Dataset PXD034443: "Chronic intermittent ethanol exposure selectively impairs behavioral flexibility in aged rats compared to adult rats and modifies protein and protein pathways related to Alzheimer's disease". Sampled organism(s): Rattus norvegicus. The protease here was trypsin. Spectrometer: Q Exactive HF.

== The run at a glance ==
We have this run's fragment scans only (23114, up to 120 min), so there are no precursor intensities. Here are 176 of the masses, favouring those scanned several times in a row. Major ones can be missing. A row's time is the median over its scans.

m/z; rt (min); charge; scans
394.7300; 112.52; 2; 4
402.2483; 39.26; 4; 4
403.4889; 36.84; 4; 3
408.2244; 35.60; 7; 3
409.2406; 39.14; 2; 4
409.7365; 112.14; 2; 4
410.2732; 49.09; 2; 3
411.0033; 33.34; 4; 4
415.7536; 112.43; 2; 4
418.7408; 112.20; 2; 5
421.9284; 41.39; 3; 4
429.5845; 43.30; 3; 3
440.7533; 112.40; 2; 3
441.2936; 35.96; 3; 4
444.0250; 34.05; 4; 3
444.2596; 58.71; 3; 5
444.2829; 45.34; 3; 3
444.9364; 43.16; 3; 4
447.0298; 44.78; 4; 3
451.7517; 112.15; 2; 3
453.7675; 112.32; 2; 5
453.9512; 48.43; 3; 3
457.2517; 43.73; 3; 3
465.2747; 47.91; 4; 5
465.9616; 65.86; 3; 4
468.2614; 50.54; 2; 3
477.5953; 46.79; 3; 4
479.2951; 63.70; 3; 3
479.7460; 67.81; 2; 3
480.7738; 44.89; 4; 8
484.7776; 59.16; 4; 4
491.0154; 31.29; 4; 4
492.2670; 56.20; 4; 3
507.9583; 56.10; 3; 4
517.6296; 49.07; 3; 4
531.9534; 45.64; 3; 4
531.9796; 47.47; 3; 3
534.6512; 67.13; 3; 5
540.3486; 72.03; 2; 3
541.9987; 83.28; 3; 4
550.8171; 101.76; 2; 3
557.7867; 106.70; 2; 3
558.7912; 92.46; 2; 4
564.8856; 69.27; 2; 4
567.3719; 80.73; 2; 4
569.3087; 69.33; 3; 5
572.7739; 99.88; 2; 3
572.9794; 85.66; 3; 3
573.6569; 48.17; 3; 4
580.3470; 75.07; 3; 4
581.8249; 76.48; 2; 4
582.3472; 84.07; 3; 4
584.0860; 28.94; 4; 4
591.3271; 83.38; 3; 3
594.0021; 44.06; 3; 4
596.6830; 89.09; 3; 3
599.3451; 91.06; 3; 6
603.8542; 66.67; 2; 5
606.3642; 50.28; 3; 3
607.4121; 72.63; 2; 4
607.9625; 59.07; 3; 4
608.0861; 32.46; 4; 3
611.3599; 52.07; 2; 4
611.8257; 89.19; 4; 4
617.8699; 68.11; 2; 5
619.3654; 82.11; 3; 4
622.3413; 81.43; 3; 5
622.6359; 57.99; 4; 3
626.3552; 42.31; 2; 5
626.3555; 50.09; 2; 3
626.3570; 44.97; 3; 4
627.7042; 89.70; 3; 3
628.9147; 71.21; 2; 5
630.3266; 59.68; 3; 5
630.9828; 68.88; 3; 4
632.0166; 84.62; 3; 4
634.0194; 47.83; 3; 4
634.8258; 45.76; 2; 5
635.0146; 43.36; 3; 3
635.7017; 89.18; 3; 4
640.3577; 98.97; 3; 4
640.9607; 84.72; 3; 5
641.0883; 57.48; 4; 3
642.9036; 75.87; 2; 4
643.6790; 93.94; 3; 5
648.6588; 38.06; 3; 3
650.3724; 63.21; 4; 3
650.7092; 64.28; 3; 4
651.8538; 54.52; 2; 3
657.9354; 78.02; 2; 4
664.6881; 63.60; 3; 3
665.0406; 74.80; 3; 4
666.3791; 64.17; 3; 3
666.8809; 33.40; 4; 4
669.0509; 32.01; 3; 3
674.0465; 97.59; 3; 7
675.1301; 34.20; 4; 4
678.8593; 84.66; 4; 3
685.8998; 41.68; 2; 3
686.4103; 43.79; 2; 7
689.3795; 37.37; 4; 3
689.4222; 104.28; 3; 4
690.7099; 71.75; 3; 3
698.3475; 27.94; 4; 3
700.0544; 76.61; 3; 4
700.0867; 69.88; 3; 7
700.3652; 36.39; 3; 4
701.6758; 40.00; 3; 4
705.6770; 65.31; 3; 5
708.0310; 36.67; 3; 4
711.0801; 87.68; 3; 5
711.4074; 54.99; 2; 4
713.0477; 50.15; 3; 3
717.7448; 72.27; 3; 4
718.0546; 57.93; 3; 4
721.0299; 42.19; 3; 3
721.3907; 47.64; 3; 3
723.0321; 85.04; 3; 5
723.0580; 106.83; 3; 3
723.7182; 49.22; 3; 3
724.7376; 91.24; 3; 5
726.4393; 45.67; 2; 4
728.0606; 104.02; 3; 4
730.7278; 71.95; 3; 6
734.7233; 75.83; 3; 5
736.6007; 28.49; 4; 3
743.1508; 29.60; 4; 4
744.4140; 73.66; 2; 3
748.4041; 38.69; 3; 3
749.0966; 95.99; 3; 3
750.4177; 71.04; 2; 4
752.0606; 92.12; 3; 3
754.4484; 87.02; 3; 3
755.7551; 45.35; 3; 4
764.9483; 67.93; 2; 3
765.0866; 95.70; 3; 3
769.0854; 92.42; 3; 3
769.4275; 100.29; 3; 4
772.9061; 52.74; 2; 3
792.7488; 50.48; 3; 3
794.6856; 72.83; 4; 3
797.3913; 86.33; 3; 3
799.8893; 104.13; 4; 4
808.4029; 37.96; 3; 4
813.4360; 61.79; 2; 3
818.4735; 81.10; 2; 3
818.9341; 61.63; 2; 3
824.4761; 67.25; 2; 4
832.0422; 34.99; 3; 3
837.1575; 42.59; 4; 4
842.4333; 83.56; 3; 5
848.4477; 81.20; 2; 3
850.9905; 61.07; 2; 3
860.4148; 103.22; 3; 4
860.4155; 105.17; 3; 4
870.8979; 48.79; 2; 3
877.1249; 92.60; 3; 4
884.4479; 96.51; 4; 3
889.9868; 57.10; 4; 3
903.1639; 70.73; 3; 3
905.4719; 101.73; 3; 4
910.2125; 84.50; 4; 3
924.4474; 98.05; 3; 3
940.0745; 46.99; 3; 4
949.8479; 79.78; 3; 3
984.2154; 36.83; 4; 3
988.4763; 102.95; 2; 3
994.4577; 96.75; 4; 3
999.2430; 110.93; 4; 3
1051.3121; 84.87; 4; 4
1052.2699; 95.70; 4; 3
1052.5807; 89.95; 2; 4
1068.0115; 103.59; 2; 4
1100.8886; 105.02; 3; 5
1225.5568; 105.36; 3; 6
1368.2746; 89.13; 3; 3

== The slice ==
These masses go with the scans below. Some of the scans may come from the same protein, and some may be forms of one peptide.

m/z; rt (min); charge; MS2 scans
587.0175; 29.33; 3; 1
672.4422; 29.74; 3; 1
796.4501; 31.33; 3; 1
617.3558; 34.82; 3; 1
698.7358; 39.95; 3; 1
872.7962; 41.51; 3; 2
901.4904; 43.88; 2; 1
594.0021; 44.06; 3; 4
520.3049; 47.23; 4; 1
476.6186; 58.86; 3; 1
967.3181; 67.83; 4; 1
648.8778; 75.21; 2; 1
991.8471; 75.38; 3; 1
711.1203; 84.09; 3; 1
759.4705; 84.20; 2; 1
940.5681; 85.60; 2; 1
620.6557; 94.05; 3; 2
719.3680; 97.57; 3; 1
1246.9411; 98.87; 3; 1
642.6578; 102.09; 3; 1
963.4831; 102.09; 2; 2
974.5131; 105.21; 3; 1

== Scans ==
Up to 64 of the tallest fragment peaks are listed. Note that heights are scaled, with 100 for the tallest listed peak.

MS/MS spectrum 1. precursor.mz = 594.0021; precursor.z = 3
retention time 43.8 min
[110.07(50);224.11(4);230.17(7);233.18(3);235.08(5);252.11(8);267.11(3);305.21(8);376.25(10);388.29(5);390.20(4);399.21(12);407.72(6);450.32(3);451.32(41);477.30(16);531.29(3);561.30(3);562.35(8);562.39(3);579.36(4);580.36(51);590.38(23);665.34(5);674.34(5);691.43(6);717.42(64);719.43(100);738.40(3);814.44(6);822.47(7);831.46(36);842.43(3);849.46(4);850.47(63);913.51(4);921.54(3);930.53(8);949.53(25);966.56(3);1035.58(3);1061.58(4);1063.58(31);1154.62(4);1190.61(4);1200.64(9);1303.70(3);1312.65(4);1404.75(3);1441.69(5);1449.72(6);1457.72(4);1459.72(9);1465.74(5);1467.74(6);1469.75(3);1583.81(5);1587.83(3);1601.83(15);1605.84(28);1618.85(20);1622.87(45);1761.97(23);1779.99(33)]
Possible identities:
- [TMTpro]-ATLEMVNHEK[TMTpro]	99%
Peak labels: b4 (719.43) | y3 (717.42) | b5 (850.47) | y2 (580.36) | immonium H (110.07) | y1 (451.32) | y4 (831.46) | parent (1779.99) | b7 (1063.58) | b6 (949.53) | b3 (590.38) | b2 (477.30) | b1 (376.25) | b8 (1200.64) | y5 (930.53) | internal-NH (252.11) | y2-18 (562.35) | whole tag (305.21) | a5 (822.47) | y4-17^2 (407.72) | a4 (691.43) | y4-17 (814.44) | b9^2 (665.34) | y5-17 (913.51) | y7 (1190.61) | y6 (1061.58) | b9-17 (1312.65) | internal-NH-28 (224.11) | a7 (1035.58) | y6^2 (531.29) | a6 (921.54) | internal-HE (267.11) | a3 (562.39) | y8 (1303.70) | y9 (1404.75)

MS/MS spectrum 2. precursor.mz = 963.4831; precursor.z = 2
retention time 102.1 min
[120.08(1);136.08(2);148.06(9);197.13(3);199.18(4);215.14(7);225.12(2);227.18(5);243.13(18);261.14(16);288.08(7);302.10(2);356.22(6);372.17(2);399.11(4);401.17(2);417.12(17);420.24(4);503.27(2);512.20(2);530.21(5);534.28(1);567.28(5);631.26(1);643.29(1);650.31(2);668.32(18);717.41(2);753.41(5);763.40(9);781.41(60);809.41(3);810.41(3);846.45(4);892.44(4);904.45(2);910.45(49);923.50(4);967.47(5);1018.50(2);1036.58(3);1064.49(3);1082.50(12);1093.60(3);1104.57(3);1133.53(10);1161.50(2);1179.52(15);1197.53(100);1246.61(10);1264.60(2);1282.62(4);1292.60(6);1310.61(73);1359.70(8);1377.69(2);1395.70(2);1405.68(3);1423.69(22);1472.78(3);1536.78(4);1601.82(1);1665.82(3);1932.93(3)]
Possible identities:
- [TMTpro]-DM[Oxidation]TLEGDDLILEIE	99%
Peak labels: b8 (1197.53) | b9 (1310.61) | b4 (781.41) | b5 (910.45) | b10 (1423.69) | y2-18 (243.13) | b3 (668.32) | internal-EGDD (417.12) | y2 (261.14) | b8-18 (1179.52) | b7 (1082.50) | b9-64 (1246.61) | b8-64 (1133.53) | b4-18 (763.40) | y1 (148.06) | y12 (1359.70) | internal-GDD (288.08) | internal-TL (215.14) | b9-18 (1292.60) | internal-ILE (356.22) | b6 (967.47) | internal-LI (227.18) | a4 (753.41) | b2 (567.28) | b5-18 (892.44) | a9 (1282.62) | b11 (1536.78) | internal-LI-28 (199.18) | b5-64 (846.45) | b1 (420.24) | b7-18 (1064.49) | internal-TL-18 (197.13) | b12 (1665.82) | b11-64 (1472.78) | b10-18 (1405.68) | b4-64 (717.41) | b3-18 (650.31) | internal-GDDL (401.17) | a10 (1395.70) | y3-18 (372.17) | y4 (503.27) | b7-64 (1018.50) | internal-EGD (302.10) | b12-64 (1601.82)

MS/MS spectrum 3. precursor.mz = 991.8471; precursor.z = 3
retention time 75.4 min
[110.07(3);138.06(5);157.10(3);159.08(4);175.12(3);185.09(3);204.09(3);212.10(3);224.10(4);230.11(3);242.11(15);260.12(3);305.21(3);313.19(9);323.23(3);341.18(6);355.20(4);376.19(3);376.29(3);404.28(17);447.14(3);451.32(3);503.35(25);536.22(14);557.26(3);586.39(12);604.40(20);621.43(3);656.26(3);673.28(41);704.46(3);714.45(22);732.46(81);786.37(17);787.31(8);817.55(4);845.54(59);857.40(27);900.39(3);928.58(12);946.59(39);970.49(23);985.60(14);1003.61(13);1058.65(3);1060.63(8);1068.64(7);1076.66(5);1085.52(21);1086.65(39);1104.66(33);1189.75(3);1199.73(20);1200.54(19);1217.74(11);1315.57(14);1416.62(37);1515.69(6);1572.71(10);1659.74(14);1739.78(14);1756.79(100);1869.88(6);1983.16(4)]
Possible identities:
- [TMTpro]-VVTQLTGTLPSGVTDDDIAIHC[Carbamidomethyl]NSR	99%
Peak labels: y16 (1756.79) | b4 (732.46) | b5 (845.54) | y5 (673.28) | b8-18 (1086.65) | b6 (946.59) | y12 (1416.62) | b8 (1104.66) | y7 (857.40) | b2 (503.35) | y8 (970.49) | b4-18 (714.45) | y9 (1085.52) | b9-18 (1199.73) | b3 (604.40) | y10 (1200.54) | y6 (786.37) | b1 (404.28) | internal-PSG (242.11) | b7-18 (985.60) | y15 (1659.74) | y16-17 (1739.78) | y4 (536.22) | y11 (1315.57) | b7 (1003.61) | b3-18 (586.39) | b6-18 (928.58) | b9 (1217.74) | y14 (1572.71) | internal-PSGV (341.18) | y13 (1515.69) | y17 (1869.88) | a8 (1076.66) | a5 (817.55) | internal-PSG-18 (224.10) | internal-TG (159.08) | internal-LPSG (355.20) | internal-PS (185.09) | immonium H (110.07) | whole tag (305.21) | a4 (704.46) | y3 (376.19) | y5-17 (656.26) | a9 (1189.75) | internal-TGT (260.12) | y1 (175.12) | internal-PSGVTD (557.26) | internal-TQ (230.11) | internal-TQ-18 (212.10) | a1 (376.29) | internal-GV (157.10) | internal-TDDD (447.14)

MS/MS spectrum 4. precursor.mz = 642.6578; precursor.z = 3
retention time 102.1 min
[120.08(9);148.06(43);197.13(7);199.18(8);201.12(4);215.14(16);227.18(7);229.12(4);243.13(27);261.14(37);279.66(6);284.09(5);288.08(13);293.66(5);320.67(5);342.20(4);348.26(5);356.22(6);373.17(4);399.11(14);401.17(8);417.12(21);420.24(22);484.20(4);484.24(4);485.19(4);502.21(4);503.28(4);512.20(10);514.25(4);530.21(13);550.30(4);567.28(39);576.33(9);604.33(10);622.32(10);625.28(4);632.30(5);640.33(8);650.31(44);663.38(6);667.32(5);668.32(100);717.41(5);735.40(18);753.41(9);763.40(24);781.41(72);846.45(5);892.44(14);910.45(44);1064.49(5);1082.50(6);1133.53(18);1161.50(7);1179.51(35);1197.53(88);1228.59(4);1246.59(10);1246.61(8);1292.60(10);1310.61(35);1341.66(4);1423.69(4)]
Same neutral mass as scan 2, in a different charge state and at about the same time. Shared peaks include scan 2's b4, b5, b7, b8, b9, b10, y1 and y2.
Possible identities:
- [TMTpro]-DM[Oxidation]TLEGDDLILEIE	99%
Peak labels: b3 (668.32) | b8 (1197.53) | b4 (781.41) | b3-18 (650.31) | b5 (910.45) | y1 (148.06) | b2 (567.28) | y2 (261.14) | b9 (1310.61) | b8-18 (1179.51) | y2-18 (243.13) | b4-18 (763.40) | b1 (420.24) | internal-EGDD (417.12) | b8-64 (1133.53) | internal-TL (215.14) | b5-18 (892.44) | internal-GDD (288.08) | b3-64 (604.33) | b9-18 (1292.60) | a4 (753.41) | a3 (640.33) | b9-64 (1246.61) | internal-GDDL (401.17) | internal-LI-28 (199.18) | internal-LI (227.18) | internal-TL-18 (197.13) | internal-ILE (356.22) | b7 (1082.50) | b4-64 (717.41) | b5-64 (846.45) | b7-18 (1064.49) | internal-DL (229.12) | b2-64 (503.28) | internal-DL-28 (201.12) | internal-DLI (342.20) | b10 (1423.69)

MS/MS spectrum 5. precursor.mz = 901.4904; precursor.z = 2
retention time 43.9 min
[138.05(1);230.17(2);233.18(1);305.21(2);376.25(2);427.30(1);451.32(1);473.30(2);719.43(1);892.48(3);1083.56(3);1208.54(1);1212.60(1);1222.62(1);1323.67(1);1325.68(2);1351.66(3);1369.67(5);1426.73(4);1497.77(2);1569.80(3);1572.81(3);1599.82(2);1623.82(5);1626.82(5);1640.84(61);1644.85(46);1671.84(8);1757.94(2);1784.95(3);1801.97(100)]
Possible identities:
- [TMTpro]-ATLEMVNHEK[TMTpro] and a sodium ion in place of a proton (+21.982 Da), position not fixed by the fragments	40%
Peak labels: parent (1801.97) | y9 (1426.73) | y6 (1083.56) | b9 (1351.66) | parent-18^2 (892.48) | b1 (376.25) | y8 (1325.68) | whole tag (305.21) | a9 (1323.67) | y1 (451.32) | b4 (719.43) | y7 (1212.60)

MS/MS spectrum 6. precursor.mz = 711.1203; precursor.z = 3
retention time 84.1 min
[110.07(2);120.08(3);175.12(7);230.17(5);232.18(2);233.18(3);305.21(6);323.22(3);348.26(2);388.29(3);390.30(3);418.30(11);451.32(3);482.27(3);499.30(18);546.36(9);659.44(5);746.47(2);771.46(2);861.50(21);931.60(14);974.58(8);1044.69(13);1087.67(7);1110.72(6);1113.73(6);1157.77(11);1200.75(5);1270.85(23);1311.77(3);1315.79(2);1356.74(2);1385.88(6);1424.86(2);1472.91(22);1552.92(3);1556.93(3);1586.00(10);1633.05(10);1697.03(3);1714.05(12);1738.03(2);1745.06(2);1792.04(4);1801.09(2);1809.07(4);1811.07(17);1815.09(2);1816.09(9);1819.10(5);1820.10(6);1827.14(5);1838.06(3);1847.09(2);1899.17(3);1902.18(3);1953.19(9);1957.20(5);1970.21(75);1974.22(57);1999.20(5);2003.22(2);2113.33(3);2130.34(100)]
Possible identities:
- [TMTpro]-LQLSDLLIK[TMTpro]PVQR	99%
Peak labels: y8 (1270.85) | y10 (1472.91) | b5 (861.50) | y4 (499.30) | y5 (931.60) | y6 (1044.69) | y12 (1714.05) | y7 (1157.77) | b1 (418.30) | b9 (1633.05) | y11 (1586.00) | b2 (546.36) | b6 (974.58) | y1 (175.12) | b7 (1087.67) | whole tag (305.21) | y9 (1385.88) | b3 (659.44) | b8 (1200.75) | y4-17 (482.27) | y12-17 (1697.03) | a1 (390.30) | b4 (746.47)

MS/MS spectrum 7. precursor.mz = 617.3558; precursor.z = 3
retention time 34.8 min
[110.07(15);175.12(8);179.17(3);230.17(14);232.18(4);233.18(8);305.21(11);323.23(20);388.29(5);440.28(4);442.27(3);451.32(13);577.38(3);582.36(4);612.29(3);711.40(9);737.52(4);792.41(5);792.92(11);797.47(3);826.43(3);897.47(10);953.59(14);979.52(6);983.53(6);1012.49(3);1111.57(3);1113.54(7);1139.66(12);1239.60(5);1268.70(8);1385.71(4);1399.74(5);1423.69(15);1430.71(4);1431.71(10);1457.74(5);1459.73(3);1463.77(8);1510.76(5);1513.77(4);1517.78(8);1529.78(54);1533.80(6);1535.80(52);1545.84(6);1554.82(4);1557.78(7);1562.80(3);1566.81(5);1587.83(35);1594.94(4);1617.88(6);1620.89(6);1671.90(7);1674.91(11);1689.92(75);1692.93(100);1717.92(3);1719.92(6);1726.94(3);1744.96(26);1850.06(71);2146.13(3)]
Possible identities:
- [TMTpro]-K[TMTpro]TDADEMK[TMTpro]	90%
Peak labels: parent (1850.06) | b3 (953.59) | y1 (451.32) | b5 (1139.66) | whole tag (305.21) | y5 (897.47) | y3 (711.40) | b6 (1268.70) | y7 (1113.54) | b7 (1399.74) | y2 (582.36) | b1 (737.52) | y6 (1012.49) | y4 (826.43)

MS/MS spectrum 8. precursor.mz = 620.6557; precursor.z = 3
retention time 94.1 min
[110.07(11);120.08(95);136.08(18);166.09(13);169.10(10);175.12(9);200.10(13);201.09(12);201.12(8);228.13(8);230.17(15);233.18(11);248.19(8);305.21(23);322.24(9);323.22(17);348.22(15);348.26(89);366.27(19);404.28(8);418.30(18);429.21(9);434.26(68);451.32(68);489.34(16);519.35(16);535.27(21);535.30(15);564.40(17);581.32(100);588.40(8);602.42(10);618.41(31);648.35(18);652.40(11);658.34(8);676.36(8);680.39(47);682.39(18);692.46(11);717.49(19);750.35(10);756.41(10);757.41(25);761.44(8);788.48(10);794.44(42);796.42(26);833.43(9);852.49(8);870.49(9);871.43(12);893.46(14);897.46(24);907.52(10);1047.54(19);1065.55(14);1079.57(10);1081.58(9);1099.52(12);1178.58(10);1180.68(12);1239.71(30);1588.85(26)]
Possible identities:
- [TMTpro]-DDILPMDLGTFYR	98%
Peak labels: immonium F (120.08) | whole tag (305.21) | b2 (535.27) | immonium Y (136.08) | b3 (648.35) | y9 (1099.52) | y7 (871.43) | y6 (756.41) | y1 (175.12) | b4 (761.44)

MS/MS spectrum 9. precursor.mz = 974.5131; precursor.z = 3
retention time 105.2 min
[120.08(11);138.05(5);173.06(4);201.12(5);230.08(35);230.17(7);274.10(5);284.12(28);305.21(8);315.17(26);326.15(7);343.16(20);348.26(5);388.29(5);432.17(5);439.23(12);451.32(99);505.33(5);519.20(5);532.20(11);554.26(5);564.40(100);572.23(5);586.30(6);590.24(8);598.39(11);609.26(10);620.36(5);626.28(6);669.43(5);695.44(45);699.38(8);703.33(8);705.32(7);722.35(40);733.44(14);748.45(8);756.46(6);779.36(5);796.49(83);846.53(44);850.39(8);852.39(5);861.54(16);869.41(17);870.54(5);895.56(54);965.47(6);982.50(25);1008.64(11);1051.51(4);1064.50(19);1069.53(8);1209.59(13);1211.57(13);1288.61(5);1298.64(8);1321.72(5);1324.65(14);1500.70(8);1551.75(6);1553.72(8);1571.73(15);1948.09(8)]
Possible identities:
- DGGIPADPNNIFLSTGASDAIVTMLK[TMTpro]	99%
Peak labels: y2 (564.40) | y1 (451.32) | y4 (796.49) | y5 (895.56) | y3 (695.44) | b3 (230.08) | internal-PAD (284.12) | a4 (315.17) | b4 (343.16) | b11 (1064.50) | b13 (1324.65) | b12 (1211.57) | internal-PNNI (439.23) | y6 (1008.64) | immonium F (120.08) | internal-PADPNN (609.26) | whole tag (305.21) | internal-PNNIFL (699.38) | internal-PNN (326.15) | b8-18 (705.32) | b7 (626.28) | internal-PNNIF (586.30) | b16-18 (1551.75) | internal-ASD (274.10) | internal-LS (201.12) | b2 (173.06)

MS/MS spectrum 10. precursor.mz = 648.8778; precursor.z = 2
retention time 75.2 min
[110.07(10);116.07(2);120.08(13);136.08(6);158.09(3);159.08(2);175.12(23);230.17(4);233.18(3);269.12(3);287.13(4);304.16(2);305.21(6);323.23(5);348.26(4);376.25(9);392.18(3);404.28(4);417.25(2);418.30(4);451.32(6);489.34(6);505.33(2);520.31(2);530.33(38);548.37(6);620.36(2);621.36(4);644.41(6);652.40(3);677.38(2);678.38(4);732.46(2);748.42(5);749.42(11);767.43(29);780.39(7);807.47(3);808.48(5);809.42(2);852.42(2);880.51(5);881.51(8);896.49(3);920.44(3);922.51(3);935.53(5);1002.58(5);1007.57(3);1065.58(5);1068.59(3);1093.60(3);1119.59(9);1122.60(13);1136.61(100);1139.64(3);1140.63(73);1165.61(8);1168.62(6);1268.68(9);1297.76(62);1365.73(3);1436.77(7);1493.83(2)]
Possible identities:
- [TMTpro]-AIYDLIER	99%
Peak labels: y4 (530.33) | b4 (767.43) | y1 (175.12) | b4-18 (749.42) | b1 (376.25) | b2 (489.34) | whole tag (305.21) | immonium Y (136.08) | b5 (880.51) | y2-17 (287.13) | a1 (348.26) | internal-IYD (392.18) | b3 (652.40) | y1-17 (158.09) | y2 (304.16) | y3 (417.25)

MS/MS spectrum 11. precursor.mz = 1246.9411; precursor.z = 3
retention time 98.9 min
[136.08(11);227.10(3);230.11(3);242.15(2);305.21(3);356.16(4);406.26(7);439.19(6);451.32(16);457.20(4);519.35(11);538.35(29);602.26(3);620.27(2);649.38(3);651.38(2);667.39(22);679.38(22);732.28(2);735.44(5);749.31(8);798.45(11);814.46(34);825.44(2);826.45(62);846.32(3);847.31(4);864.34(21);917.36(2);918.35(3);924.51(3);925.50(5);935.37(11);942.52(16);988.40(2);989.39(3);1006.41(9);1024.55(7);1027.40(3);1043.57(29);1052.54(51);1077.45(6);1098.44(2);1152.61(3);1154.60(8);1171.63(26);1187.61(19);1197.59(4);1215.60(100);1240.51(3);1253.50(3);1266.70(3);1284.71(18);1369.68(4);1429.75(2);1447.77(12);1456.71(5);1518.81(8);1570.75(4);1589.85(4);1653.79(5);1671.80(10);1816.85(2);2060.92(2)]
Possible identities:
- [TMTpro]-TIC[Carbamidomethyl]FPEYPGSNTYEDAAAYIQTQFESK[TMTpro]	99%
Peak labels: b7 (1215.60) | b4 (826.45) | b6 (1052.54) | y4 (814.46) | y2 (538.35) | y6 (1043.57) | y7 (1171.63) | y3 (667.39) | b3 (679.38) | a7 (1187.61) | y8 (1284.71) | y5 (942.52) | y1 (451.32) | y9 (1447.77) | b2 (519.35) | a4 (798.45) | immonium Y (136.08) | b12 (1671.80) | y7-17 (1154.60) | y10 (1518.81) | a6 (1024.55) | b1 (406.26) | y5-17 (925.50) | b12-18 (1653.79) | b10 (1456.71) | internal-PGSNT (457.20) | internal-PGSN (356.16) | b9 (1369.68) | b7-18 (1197.59) | b11 (1570.75) | y11 (1589.85) | y5-18 (924.51) | y8-18 (1266.70) | internal-PE (227.10) | whole tag (305.21) | y3-18 (649.38) | internal-QT (230.11) | b13-18 (1816.85) | internal-PGSNTY (620.27) | a3 (651.38) | b15-18 (2060.92) | y9-18 (1429.75) | internal-IQ (242.15)

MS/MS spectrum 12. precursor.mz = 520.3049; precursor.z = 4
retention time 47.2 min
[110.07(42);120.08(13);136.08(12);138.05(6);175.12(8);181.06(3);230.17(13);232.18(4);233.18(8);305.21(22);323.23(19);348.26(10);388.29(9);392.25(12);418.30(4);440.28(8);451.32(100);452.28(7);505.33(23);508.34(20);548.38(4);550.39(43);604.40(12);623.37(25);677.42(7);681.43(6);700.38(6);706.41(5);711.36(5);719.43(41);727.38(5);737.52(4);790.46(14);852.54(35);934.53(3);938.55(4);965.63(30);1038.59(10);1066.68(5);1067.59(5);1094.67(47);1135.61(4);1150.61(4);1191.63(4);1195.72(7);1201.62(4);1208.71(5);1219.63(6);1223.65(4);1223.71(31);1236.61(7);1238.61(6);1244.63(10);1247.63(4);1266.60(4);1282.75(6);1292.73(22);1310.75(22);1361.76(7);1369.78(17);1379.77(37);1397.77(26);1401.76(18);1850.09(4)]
Possible identities:
- [TMTpro]-K[TMTpro]DIEESSMVK[TMTpro]	99%
Peak labels: y1 (451.32) | b4 (1094.67) | y2 (550.39) | b7-18 (1379.77) | b2 (852.54) | b5 (1223.71) | b3 (965.63) | b7 (1397.77) | b6-18 (1292.73) | b6 (1310.75) | whole tag (305.21) | a7 (1369.78) | a5 (1195.72) | y3 (681.43) | a6 (1282.75) | a4 (1066.68) | b1 (737.52)

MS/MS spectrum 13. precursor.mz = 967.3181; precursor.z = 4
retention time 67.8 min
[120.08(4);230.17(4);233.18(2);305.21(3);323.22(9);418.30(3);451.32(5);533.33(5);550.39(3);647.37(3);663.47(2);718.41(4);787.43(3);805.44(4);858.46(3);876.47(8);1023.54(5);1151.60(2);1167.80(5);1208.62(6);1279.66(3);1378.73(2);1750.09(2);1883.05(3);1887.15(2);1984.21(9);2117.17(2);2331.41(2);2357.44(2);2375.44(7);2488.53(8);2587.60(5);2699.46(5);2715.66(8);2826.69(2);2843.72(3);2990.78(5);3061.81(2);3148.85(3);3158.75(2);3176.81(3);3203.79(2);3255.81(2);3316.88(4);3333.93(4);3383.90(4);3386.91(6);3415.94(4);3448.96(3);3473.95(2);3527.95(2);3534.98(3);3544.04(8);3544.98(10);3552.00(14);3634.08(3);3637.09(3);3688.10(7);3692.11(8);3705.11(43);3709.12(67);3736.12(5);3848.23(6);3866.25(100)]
Possible identities:
- [TMTpro]-LDNASAFQGAVISPHYDSLLVK[TMTpro]VIAHGK[TMTpro] via the M+3 peak	90%
Peak labels: b6 (876.47) | b9 (1208.62) | y1 (451.32) | b2 (533.33) | b7 (1023.54) | b5 (805.44) | b4 (718.41) | immonium F (120.08) | b6-18 (858.46) | b10 (1279.66) | b5-18 (787.43) | whole tag (305.21) | b1 (418.30) | b3 (647.37) | b8 (1151.60) | b11 (1378.73)

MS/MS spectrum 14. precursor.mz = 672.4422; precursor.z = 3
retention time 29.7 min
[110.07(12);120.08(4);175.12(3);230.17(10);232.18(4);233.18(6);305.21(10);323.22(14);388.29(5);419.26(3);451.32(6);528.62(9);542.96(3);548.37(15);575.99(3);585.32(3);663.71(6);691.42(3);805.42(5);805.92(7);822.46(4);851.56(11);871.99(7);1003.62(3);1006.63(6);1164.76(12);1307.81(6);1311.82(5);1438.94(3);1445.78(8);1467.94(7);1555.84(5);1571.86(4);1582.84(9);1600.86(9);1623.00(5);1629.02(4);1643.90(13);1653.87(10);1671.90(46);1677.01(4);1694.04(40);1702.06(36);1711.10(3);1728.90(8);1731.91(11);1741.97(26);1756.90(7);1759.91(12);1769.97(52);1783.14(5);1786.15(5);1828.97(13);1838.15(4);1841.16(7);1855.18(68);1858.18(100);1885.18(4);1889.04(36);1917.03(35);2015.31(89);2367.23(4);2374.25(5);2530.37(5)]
Possible identities:
- [TMTpro]-K[TMTpro]NSPK[TMTpro]PK[TMTpro]	80%
Peak labels: parent (2015.31) | y2 (548.37) | y5 (1164.76) | b2 (851.56) | whole tag (305.21) | b5 (1467.94) | y1 (451.32)

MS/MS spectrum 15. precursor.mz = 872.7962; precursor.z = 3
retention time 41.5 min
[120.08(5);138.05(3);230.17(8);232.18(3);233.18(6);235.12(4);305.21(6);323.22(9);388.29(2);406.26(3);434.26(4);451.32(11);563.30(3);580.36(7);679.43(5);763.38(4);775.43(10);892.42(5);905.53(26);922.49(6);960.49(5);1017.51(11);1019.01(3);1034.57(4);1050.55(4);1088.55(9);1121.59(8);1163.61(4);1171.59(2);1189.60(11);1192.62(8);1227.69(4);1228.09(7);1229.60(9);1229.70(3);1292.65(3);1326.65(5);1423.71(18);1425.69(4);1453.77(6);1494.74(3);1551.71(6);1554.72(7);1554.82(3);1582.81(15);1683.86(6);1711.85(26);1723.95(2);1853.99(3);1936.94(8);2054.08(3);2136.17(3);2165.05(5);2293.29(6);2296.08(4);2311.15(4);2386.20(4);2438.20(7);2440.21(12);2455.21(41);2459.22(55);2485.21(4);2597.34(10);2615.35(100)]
Possible identities:
- [TMTpro]-EEAEEK[TMTpro]EEEPEVEK[TMTpro]	99%
Peak labels: b9 (1711.85) | y5 (905.53) | b8 (1582.81) | y1 (451.32) | y2 (580.36) | b7 (1453.77) | whole tag (305.21) | a9 (1683.86) | y3 (679.43) | b5 (892.42) | b4 (763.38) | y6 (1034.57) | y7 (1163.61) | b1 (434.26) | b2 (563.30) | y12 (2054.08) | b12^2 (1019.01) | y8 (1292.65) | a8 (1554.82) | a1 (406.26) | y10 (1853.99)
Another precursor seems to contribute: [TMTpro]-TGPTGGFQAAPHTAGPYSQAAPAR (3+), giving b6 (775.43) | b7 (922.49) | y9 (960.49) | y10 (1017.51) | b8 (1050.55) | y11 (1088.55) | b9 (1121.59) | y12 (1189.60) | y13 (1326.65) | y14 (1423.71) | y15 (1494.74)

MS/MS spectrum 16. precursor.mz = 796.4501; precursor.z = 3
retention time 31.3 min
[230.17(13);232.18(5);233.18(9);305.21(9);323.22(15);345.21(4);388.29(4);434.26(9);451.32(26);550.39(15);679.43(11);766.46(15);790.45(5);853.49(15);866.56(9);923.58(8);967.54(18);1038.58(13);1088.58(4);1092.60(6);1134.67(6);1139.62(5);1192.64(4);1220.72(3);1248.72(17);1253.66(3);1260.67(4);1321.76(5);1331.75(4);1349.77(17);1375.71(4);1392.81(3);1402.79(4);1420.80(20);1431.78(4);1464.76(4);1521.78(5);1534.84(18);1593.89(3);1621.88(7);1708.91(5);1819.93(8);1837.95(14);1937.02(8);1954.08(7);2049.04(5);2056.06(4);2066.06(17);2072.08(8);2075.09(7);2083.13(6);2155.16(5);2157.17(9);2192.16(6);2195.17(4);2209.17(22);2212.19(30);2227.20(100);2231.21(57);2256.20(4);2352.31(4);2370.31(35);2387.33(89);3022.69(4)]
Possible identities:
- [TMTpro]-EK[TMTpro]GPNNTANSSEVK[TMTpro]	99%
Peak labels: parent (2387.33) | y1 (451.32) | b8 (1420.80) | y6 (967.54) | b9 (1534.84) | b7 (1349.77) | b6 (1248.72) | y5 (853.49) | y2 (550.39) | y4 (766.46) | b12 (1837.95) | y7 (1038.58) | y3 (679.43) | whole tag (305.21) | b1 (434.26) | b2 (866.56) | b12-18 (1819.93) | b3 (923.58) | b13 (1937.02) | b10 (1621.88) | y13 (1954.08) | b5 (1134.67) | a7 (1321.76) | y12 (1521.78) | y8 (1139.62) | b11 (1708.91) | parent-18^3 (790.45) | y11 (1464.76) | b8-18 (1402.79) | b7-18 (1331.75) | y9 (1253.66) | a10 (1593.89) | a8 (1392.81) | a6 (1220.72)

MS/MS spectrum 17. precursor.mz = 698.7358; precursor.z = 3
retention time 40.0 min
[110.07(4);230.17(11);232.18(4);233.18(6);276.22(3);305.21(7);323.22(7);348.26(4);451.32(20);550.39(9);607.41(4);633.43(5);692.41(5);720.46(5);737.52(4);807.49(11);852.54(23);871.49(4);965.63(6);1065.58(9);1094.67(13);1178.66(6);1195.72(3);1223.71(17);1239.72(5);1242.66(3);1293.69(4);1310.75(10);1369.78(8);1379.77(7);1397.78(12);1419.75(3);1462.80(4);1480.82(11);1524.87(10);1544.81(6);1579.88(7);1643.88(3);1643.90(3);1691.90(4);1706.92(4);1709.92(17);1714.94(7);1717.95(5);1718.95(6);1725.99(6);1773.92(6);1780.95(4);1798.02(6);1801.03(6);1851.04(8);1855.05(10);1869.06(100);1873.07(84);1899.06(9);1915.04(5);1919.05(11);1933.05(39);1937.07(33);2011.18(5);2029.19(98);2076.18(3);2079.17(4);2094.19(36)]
Against scan 12, this peptide measures about 16.00 Da heavier. Shared peaks include scan 12's b2, b3, b4, b5, b6, b7, y1 and y2.
Possible identities:
- [TMTpro]-K[TMTpro]DIEESSM[Oxidation]VK[TMTpro]	99%
Peak labels: parent (2094.19) | b2 (852.54) | y1 (451.32) | b5 (1223.71) | b4 (1094.67) | b7 (1397.78) | b8-64 (1480.82) | y5-64 (807.49) | b6 (1310.75) | y7-64 (1065.58) | y2 (550.39) | a7 (1369.78) | b7-18 (1379.77) | whole tag (305.21) | b9-64 (1579.88) | b3 (965.63) | y8-64 (1178.66) | b8 (1544.81) | y4-64 (720.46) | y3-64 (633.43) | y9-64 (1293.69) | b1 (737.52) | y5 (871.49) | y8 (1242.66) | a5 (1195.72) | b9 (1643.88)

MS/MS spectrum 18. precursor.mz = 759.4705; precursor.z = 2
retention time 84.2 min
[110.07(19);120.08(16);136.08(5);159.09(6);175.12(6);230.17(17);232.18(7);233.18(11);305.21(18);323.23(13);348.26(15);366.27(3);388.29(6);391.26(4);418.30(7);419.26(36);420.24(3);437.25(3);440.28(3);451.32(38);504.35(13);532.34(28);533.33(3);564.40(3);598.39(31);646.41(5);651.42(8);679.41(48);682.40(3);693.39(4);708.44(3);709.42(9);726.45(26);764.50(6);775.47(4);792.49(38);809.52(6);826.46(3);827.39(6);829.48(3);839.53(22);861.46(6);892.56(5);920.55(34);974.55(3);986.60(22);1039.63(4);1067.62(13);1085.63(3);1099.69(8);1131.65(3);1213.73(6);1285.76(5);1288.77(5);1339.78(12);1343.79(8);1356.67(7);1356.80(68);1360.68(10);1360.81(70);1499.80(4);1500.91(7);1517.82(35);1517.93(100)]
Possible identities:
- [TMTpro]-NIFLQFK[TMTpro]	99%
Peak labels: parent (1517.93) | b3 (679.41) | y1 (451.32) | b4 (792.49) | b1 (419.26) | b5 (920.55) | y2 (598.39) | b2 (532.34) | y3 (726.45) | y5 (986.60) | y4 (839.53) | whole tag (305.21) | immonium F (120.08) | b6 (1067.62) | a2 (504.35) | y3-17 (709.42) | y6 (1099.69) | a3 (651.42) | a4 (764.50) | a5 (892.56) | a6 (1039.63) | a1 (391.26) | b4-17 (775.47) | y3-18 (708.44)

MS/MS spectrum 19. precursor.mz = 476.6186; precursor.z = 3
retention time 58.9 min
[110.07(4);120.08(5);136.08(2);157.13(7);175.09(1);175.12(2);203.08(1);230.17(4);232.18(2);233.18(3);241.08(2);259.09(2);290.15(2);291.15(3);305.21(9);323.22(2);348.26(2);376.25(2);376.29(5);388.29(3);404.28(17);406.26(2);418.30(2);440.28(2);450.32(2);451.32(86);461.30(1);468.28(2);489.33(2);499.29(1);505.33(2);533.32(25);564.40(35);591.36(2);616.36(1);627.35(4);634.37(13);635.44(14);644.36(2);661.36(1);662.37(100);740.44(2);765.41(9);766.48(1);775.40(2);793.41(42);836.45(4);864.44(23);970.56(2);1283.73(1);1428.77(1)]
Possible identities:
- [TMTpro]-VEEMAIK[TMTpro]	65%
- [TMTpro]-VEEMALK[TMTpro]	35%
Peak labels, assuming the first: b3 (662.37) | y1 (451.32) | b4 (793.41) | y2 (564.40) | b2 (533.32) | b5 (864.44) | b1 (404.28) | y3 (635.44) | a3 (634.37) | whole tag (305.21) | a4 (765.41) | a1 (376.29) | a5 (836.45) | a2 (505.33) | b3-18 (644.36) | internal-EE-18 (241.08) | internal-EE (259.09) | b4-18 (775.40) | internal-MA-28 (175.09) | y4 (766.48) | internal-MA (203.08)

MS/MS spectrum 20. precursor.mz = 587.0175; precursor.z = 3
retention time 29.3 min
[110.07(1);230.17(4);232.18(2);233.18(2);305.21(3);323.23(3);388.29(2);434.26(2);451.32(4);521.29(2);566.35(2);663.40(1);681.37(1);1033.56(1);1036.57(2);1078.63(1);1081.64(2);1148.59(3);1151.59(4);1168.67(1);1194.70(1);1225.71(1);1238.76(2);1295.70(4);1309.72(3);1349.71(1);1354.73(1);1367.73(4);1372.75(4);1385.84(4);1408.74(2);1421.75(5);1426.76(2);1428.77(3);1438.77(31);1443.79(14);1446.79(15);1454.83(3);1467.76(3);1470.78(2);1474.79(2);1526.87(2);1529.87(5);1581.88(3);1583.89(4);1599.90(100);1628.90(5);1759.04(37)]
Possible identities:
- [TMTpro]-ESPK[TMTpro]EEK[TMTpro]	90%
Peak labels: parent (1759.04) | y1 (451.32) | whole tag (305.21) | y5 (1238.76) | b1 (434.26) | b2 (521.29) | y6^2 (663.40)

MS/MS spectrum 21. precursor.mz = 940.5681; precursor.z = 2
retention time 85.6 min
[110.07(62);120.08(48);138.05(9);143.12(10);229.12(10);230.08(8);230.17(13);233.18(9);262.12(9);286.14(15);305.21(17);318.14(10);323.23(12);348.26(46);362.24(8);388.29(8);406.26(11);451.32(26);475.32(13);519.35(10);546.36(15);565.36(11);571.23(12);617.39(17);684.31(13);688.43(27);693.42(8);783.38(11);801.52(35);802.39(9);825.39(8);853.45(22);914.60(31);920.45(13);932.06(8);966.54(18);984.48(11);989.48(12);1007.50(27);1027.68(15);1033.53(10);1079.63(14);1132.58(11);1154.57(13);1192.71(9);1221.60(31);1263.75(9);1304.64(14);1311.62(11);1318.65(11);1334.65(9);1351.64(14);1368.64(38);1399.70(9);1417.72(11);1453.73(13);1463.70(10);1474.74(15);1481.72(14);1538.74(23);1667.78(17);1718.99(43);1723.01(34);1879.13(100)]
Possible identities:
- [TMTpro]-GLAAALLLC[Carbamidomethyl]QNK[TMTpro]	99%
Peak labels: b6 (801.52) | b7 (914.60) | b5 (688.43) | y1 (451.32) | y4 (853.45) | y5 (966.54) | b4 (617.39) | whole tag (305.21) | b8 (1027.68) | b3 (546.36) | y6 (1079.63) | b2 (475.32) | y2 (565.36) | y8 (1263.75) | y7 (1192.71) | parent-17^2 (932.06) | y3 (693.42) | b1 (362.24)

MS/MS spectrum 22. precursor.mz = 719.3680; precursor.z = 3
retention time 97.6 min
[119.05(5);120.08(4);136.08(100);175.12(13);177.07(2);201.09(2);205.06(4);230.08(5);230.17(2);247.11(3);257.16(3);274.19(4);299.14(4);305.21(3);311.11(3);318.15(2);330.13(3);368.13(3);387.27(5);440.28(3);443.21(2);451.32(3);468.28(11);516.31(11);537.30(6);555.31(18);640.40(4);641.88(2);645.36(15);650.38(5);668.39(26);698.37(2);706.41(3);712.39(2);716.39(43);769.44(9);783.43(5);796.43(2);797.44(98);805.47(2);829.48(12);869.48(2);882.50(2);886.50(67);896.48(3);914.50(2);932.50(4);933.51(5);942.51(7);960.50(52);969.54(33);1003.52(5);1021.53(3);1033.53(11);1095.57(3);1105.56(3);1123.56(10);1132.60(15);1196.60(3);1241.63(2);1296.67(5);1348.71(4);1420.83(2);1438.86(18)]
Possible identities:
- [TMTpro]-YSLEYYM[Oxidation]GLAEELVR	99%
Peak labels: immonium Y (136.08) | b4 (797.44) | y8 (886.50) | b5 (960.50) | y6 (716.39) | y9-64 (969.54) | b3 (668.39) | b2 (555.31) | y5 (645.36) | y10-64 (1132.60) | y1 (175.12) | y7 (829.48) | y9 (1033.53) | b1 (468.28) | y4 (516.31) | b6 (1123.56) | a4 (769.44) | b2-18 (537.30) | y3 (387.27) | b3-18 (650.38) | a3 (640.40) | a5 (932.50) | internal-M[Oxidation]G (205.06) | y2 (274.19) | internal-YM[Oxidation]G (368.13) | y10 (1196.60) | internal-AEE (330.13) | internal-YM[Oxidation] (311.11) | a6 (1095.57) | y2-17 (257.16) | a1 (440.28) | b6-18 (1105.56) | whole tag (305.21) | internal-M[Oxidation]G-28 (177.07) | y8-17 (869.48) | internal-AE (201.09) | internal-M[Oxidation]GL (318.15) | internal-LAEE (443.21)

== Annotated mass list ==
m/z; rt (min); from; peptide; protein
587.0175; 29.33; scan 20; [TMTpro]-ESPK[TMTpro]EEK[TMTpro]; Nefm
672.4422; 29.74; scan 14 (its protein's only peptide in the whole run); [TMTpro]-K[TMTpro]NSPK[TMTpro]PK[TMTpro] (uncertain); Scn11a, if the peptide is right (rests on one peptide)
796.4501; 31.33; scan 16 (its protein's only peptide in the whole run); [TMTpro]-EK[TMTpro]GPNNTANSSEVK[TMTpro]; Zfp800 (rests on one peptide)
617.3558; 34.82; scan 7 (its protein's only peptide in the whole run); [TMTpro]-K[TMTpro]TDADEMK[TMTpro]; Hltf (rests on one peptide)
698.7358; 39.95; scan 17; [TMTpro]-K[TMTpro]DIEESSM[Oxidation]VK[TMTpro]; Nefm
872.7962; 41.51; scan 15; [TMTpro]-EEAEEK[TMTpro]EEEPEVEK[TMTpro]; Nefm
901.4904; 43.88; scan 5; [TMTpro]-ATLEMVNHEK[TMTpro], carrying a sodium ion in place of a proton (+21.982 Da) at an undetermined site (only a guess); Nefm, if the peptide is right
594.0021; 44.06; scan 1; [TMTpro]-ATLEMVNHEK[TMTpro]; Nefm
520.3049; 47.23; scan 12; [TMTpro]-K[TMTpro]DIEESSMVK[TMTpro]; Nefm
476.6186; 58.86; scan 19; [TMTpro]-VEEMAIK[TMTpro] (I or L uncertain); Nefm
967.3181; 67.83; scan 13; [TMTpro]-LDNASAFQGAVISPHYDSLLVK[TMTpro]VIAHGK[TMTpro] via the M+3 peak; Pc
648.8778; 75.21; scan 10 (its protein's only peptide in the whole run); [TMTpro]-AIYDLIER; Agap3 (rests on one peptide)
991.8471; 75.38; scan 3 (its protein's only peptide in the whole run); [TMTpro]-VVTQLTGTLPSGVTDDDIAIHC[Carbamidomethyl]NSR; Bcas3 (rests on one peptide)
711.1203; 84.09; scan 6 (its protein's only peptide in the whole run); [TMTpro]-LQLSDLLIK[TMTpro]PVQR; Arhgef25 (rests on one peptide)
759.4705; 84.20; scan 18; [TMTpro]-NIFLQFK[TMTpro]; Adar
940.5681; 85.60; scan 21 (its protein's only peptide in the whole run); [TMTpro]-GLAAALLLC[Carbamidomethyl]QNK[TMTpro]; Sart1 (rests on one peptide)
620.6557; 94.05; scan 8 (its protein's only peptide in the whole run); [TMTpro]-DDILPMDLGTFYR; Atg13 (rests on one peptide)
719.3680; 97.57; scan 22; [TMTpro]-YSLEYYM[Oxidation]GLAEELVR; Pc
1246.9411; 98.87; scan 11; [TMTpro]-TIC[Carbamidomethyl]FPEYPGSNTYEDAAAYIQTQFESK[TMTpro]; Gnao1
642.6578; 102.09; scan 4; [TMTpro]-DM[Oxidation]TLEGDDLILEIE; Pc
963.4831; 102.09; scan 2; [TMTpro]-DM[Oxidation]TLEGDDLILEIE; Pc
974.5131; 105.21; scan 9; DGGIPADPNNIFLSTGASDAIVTMLK[TMTpro]; Gpt

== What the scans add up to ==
- Scans 1, 12, 15, 17, 19 and 20: 5 peptides of Neurofilament medium polypeptide (Nefm, P12839). These scans cover residues 158-167, 207-216, 489-502, 585-591 and 642-648 of its 846 residues. Scan 5 may belong here too.
- Scans 2, 4, 13 and 22: 3 peptides of Pyruvate carboxylase, mitochondrial (Pc, P52873). These scans cover residues 407-434, 718-732 and 1165-1178 of its 1178 residues.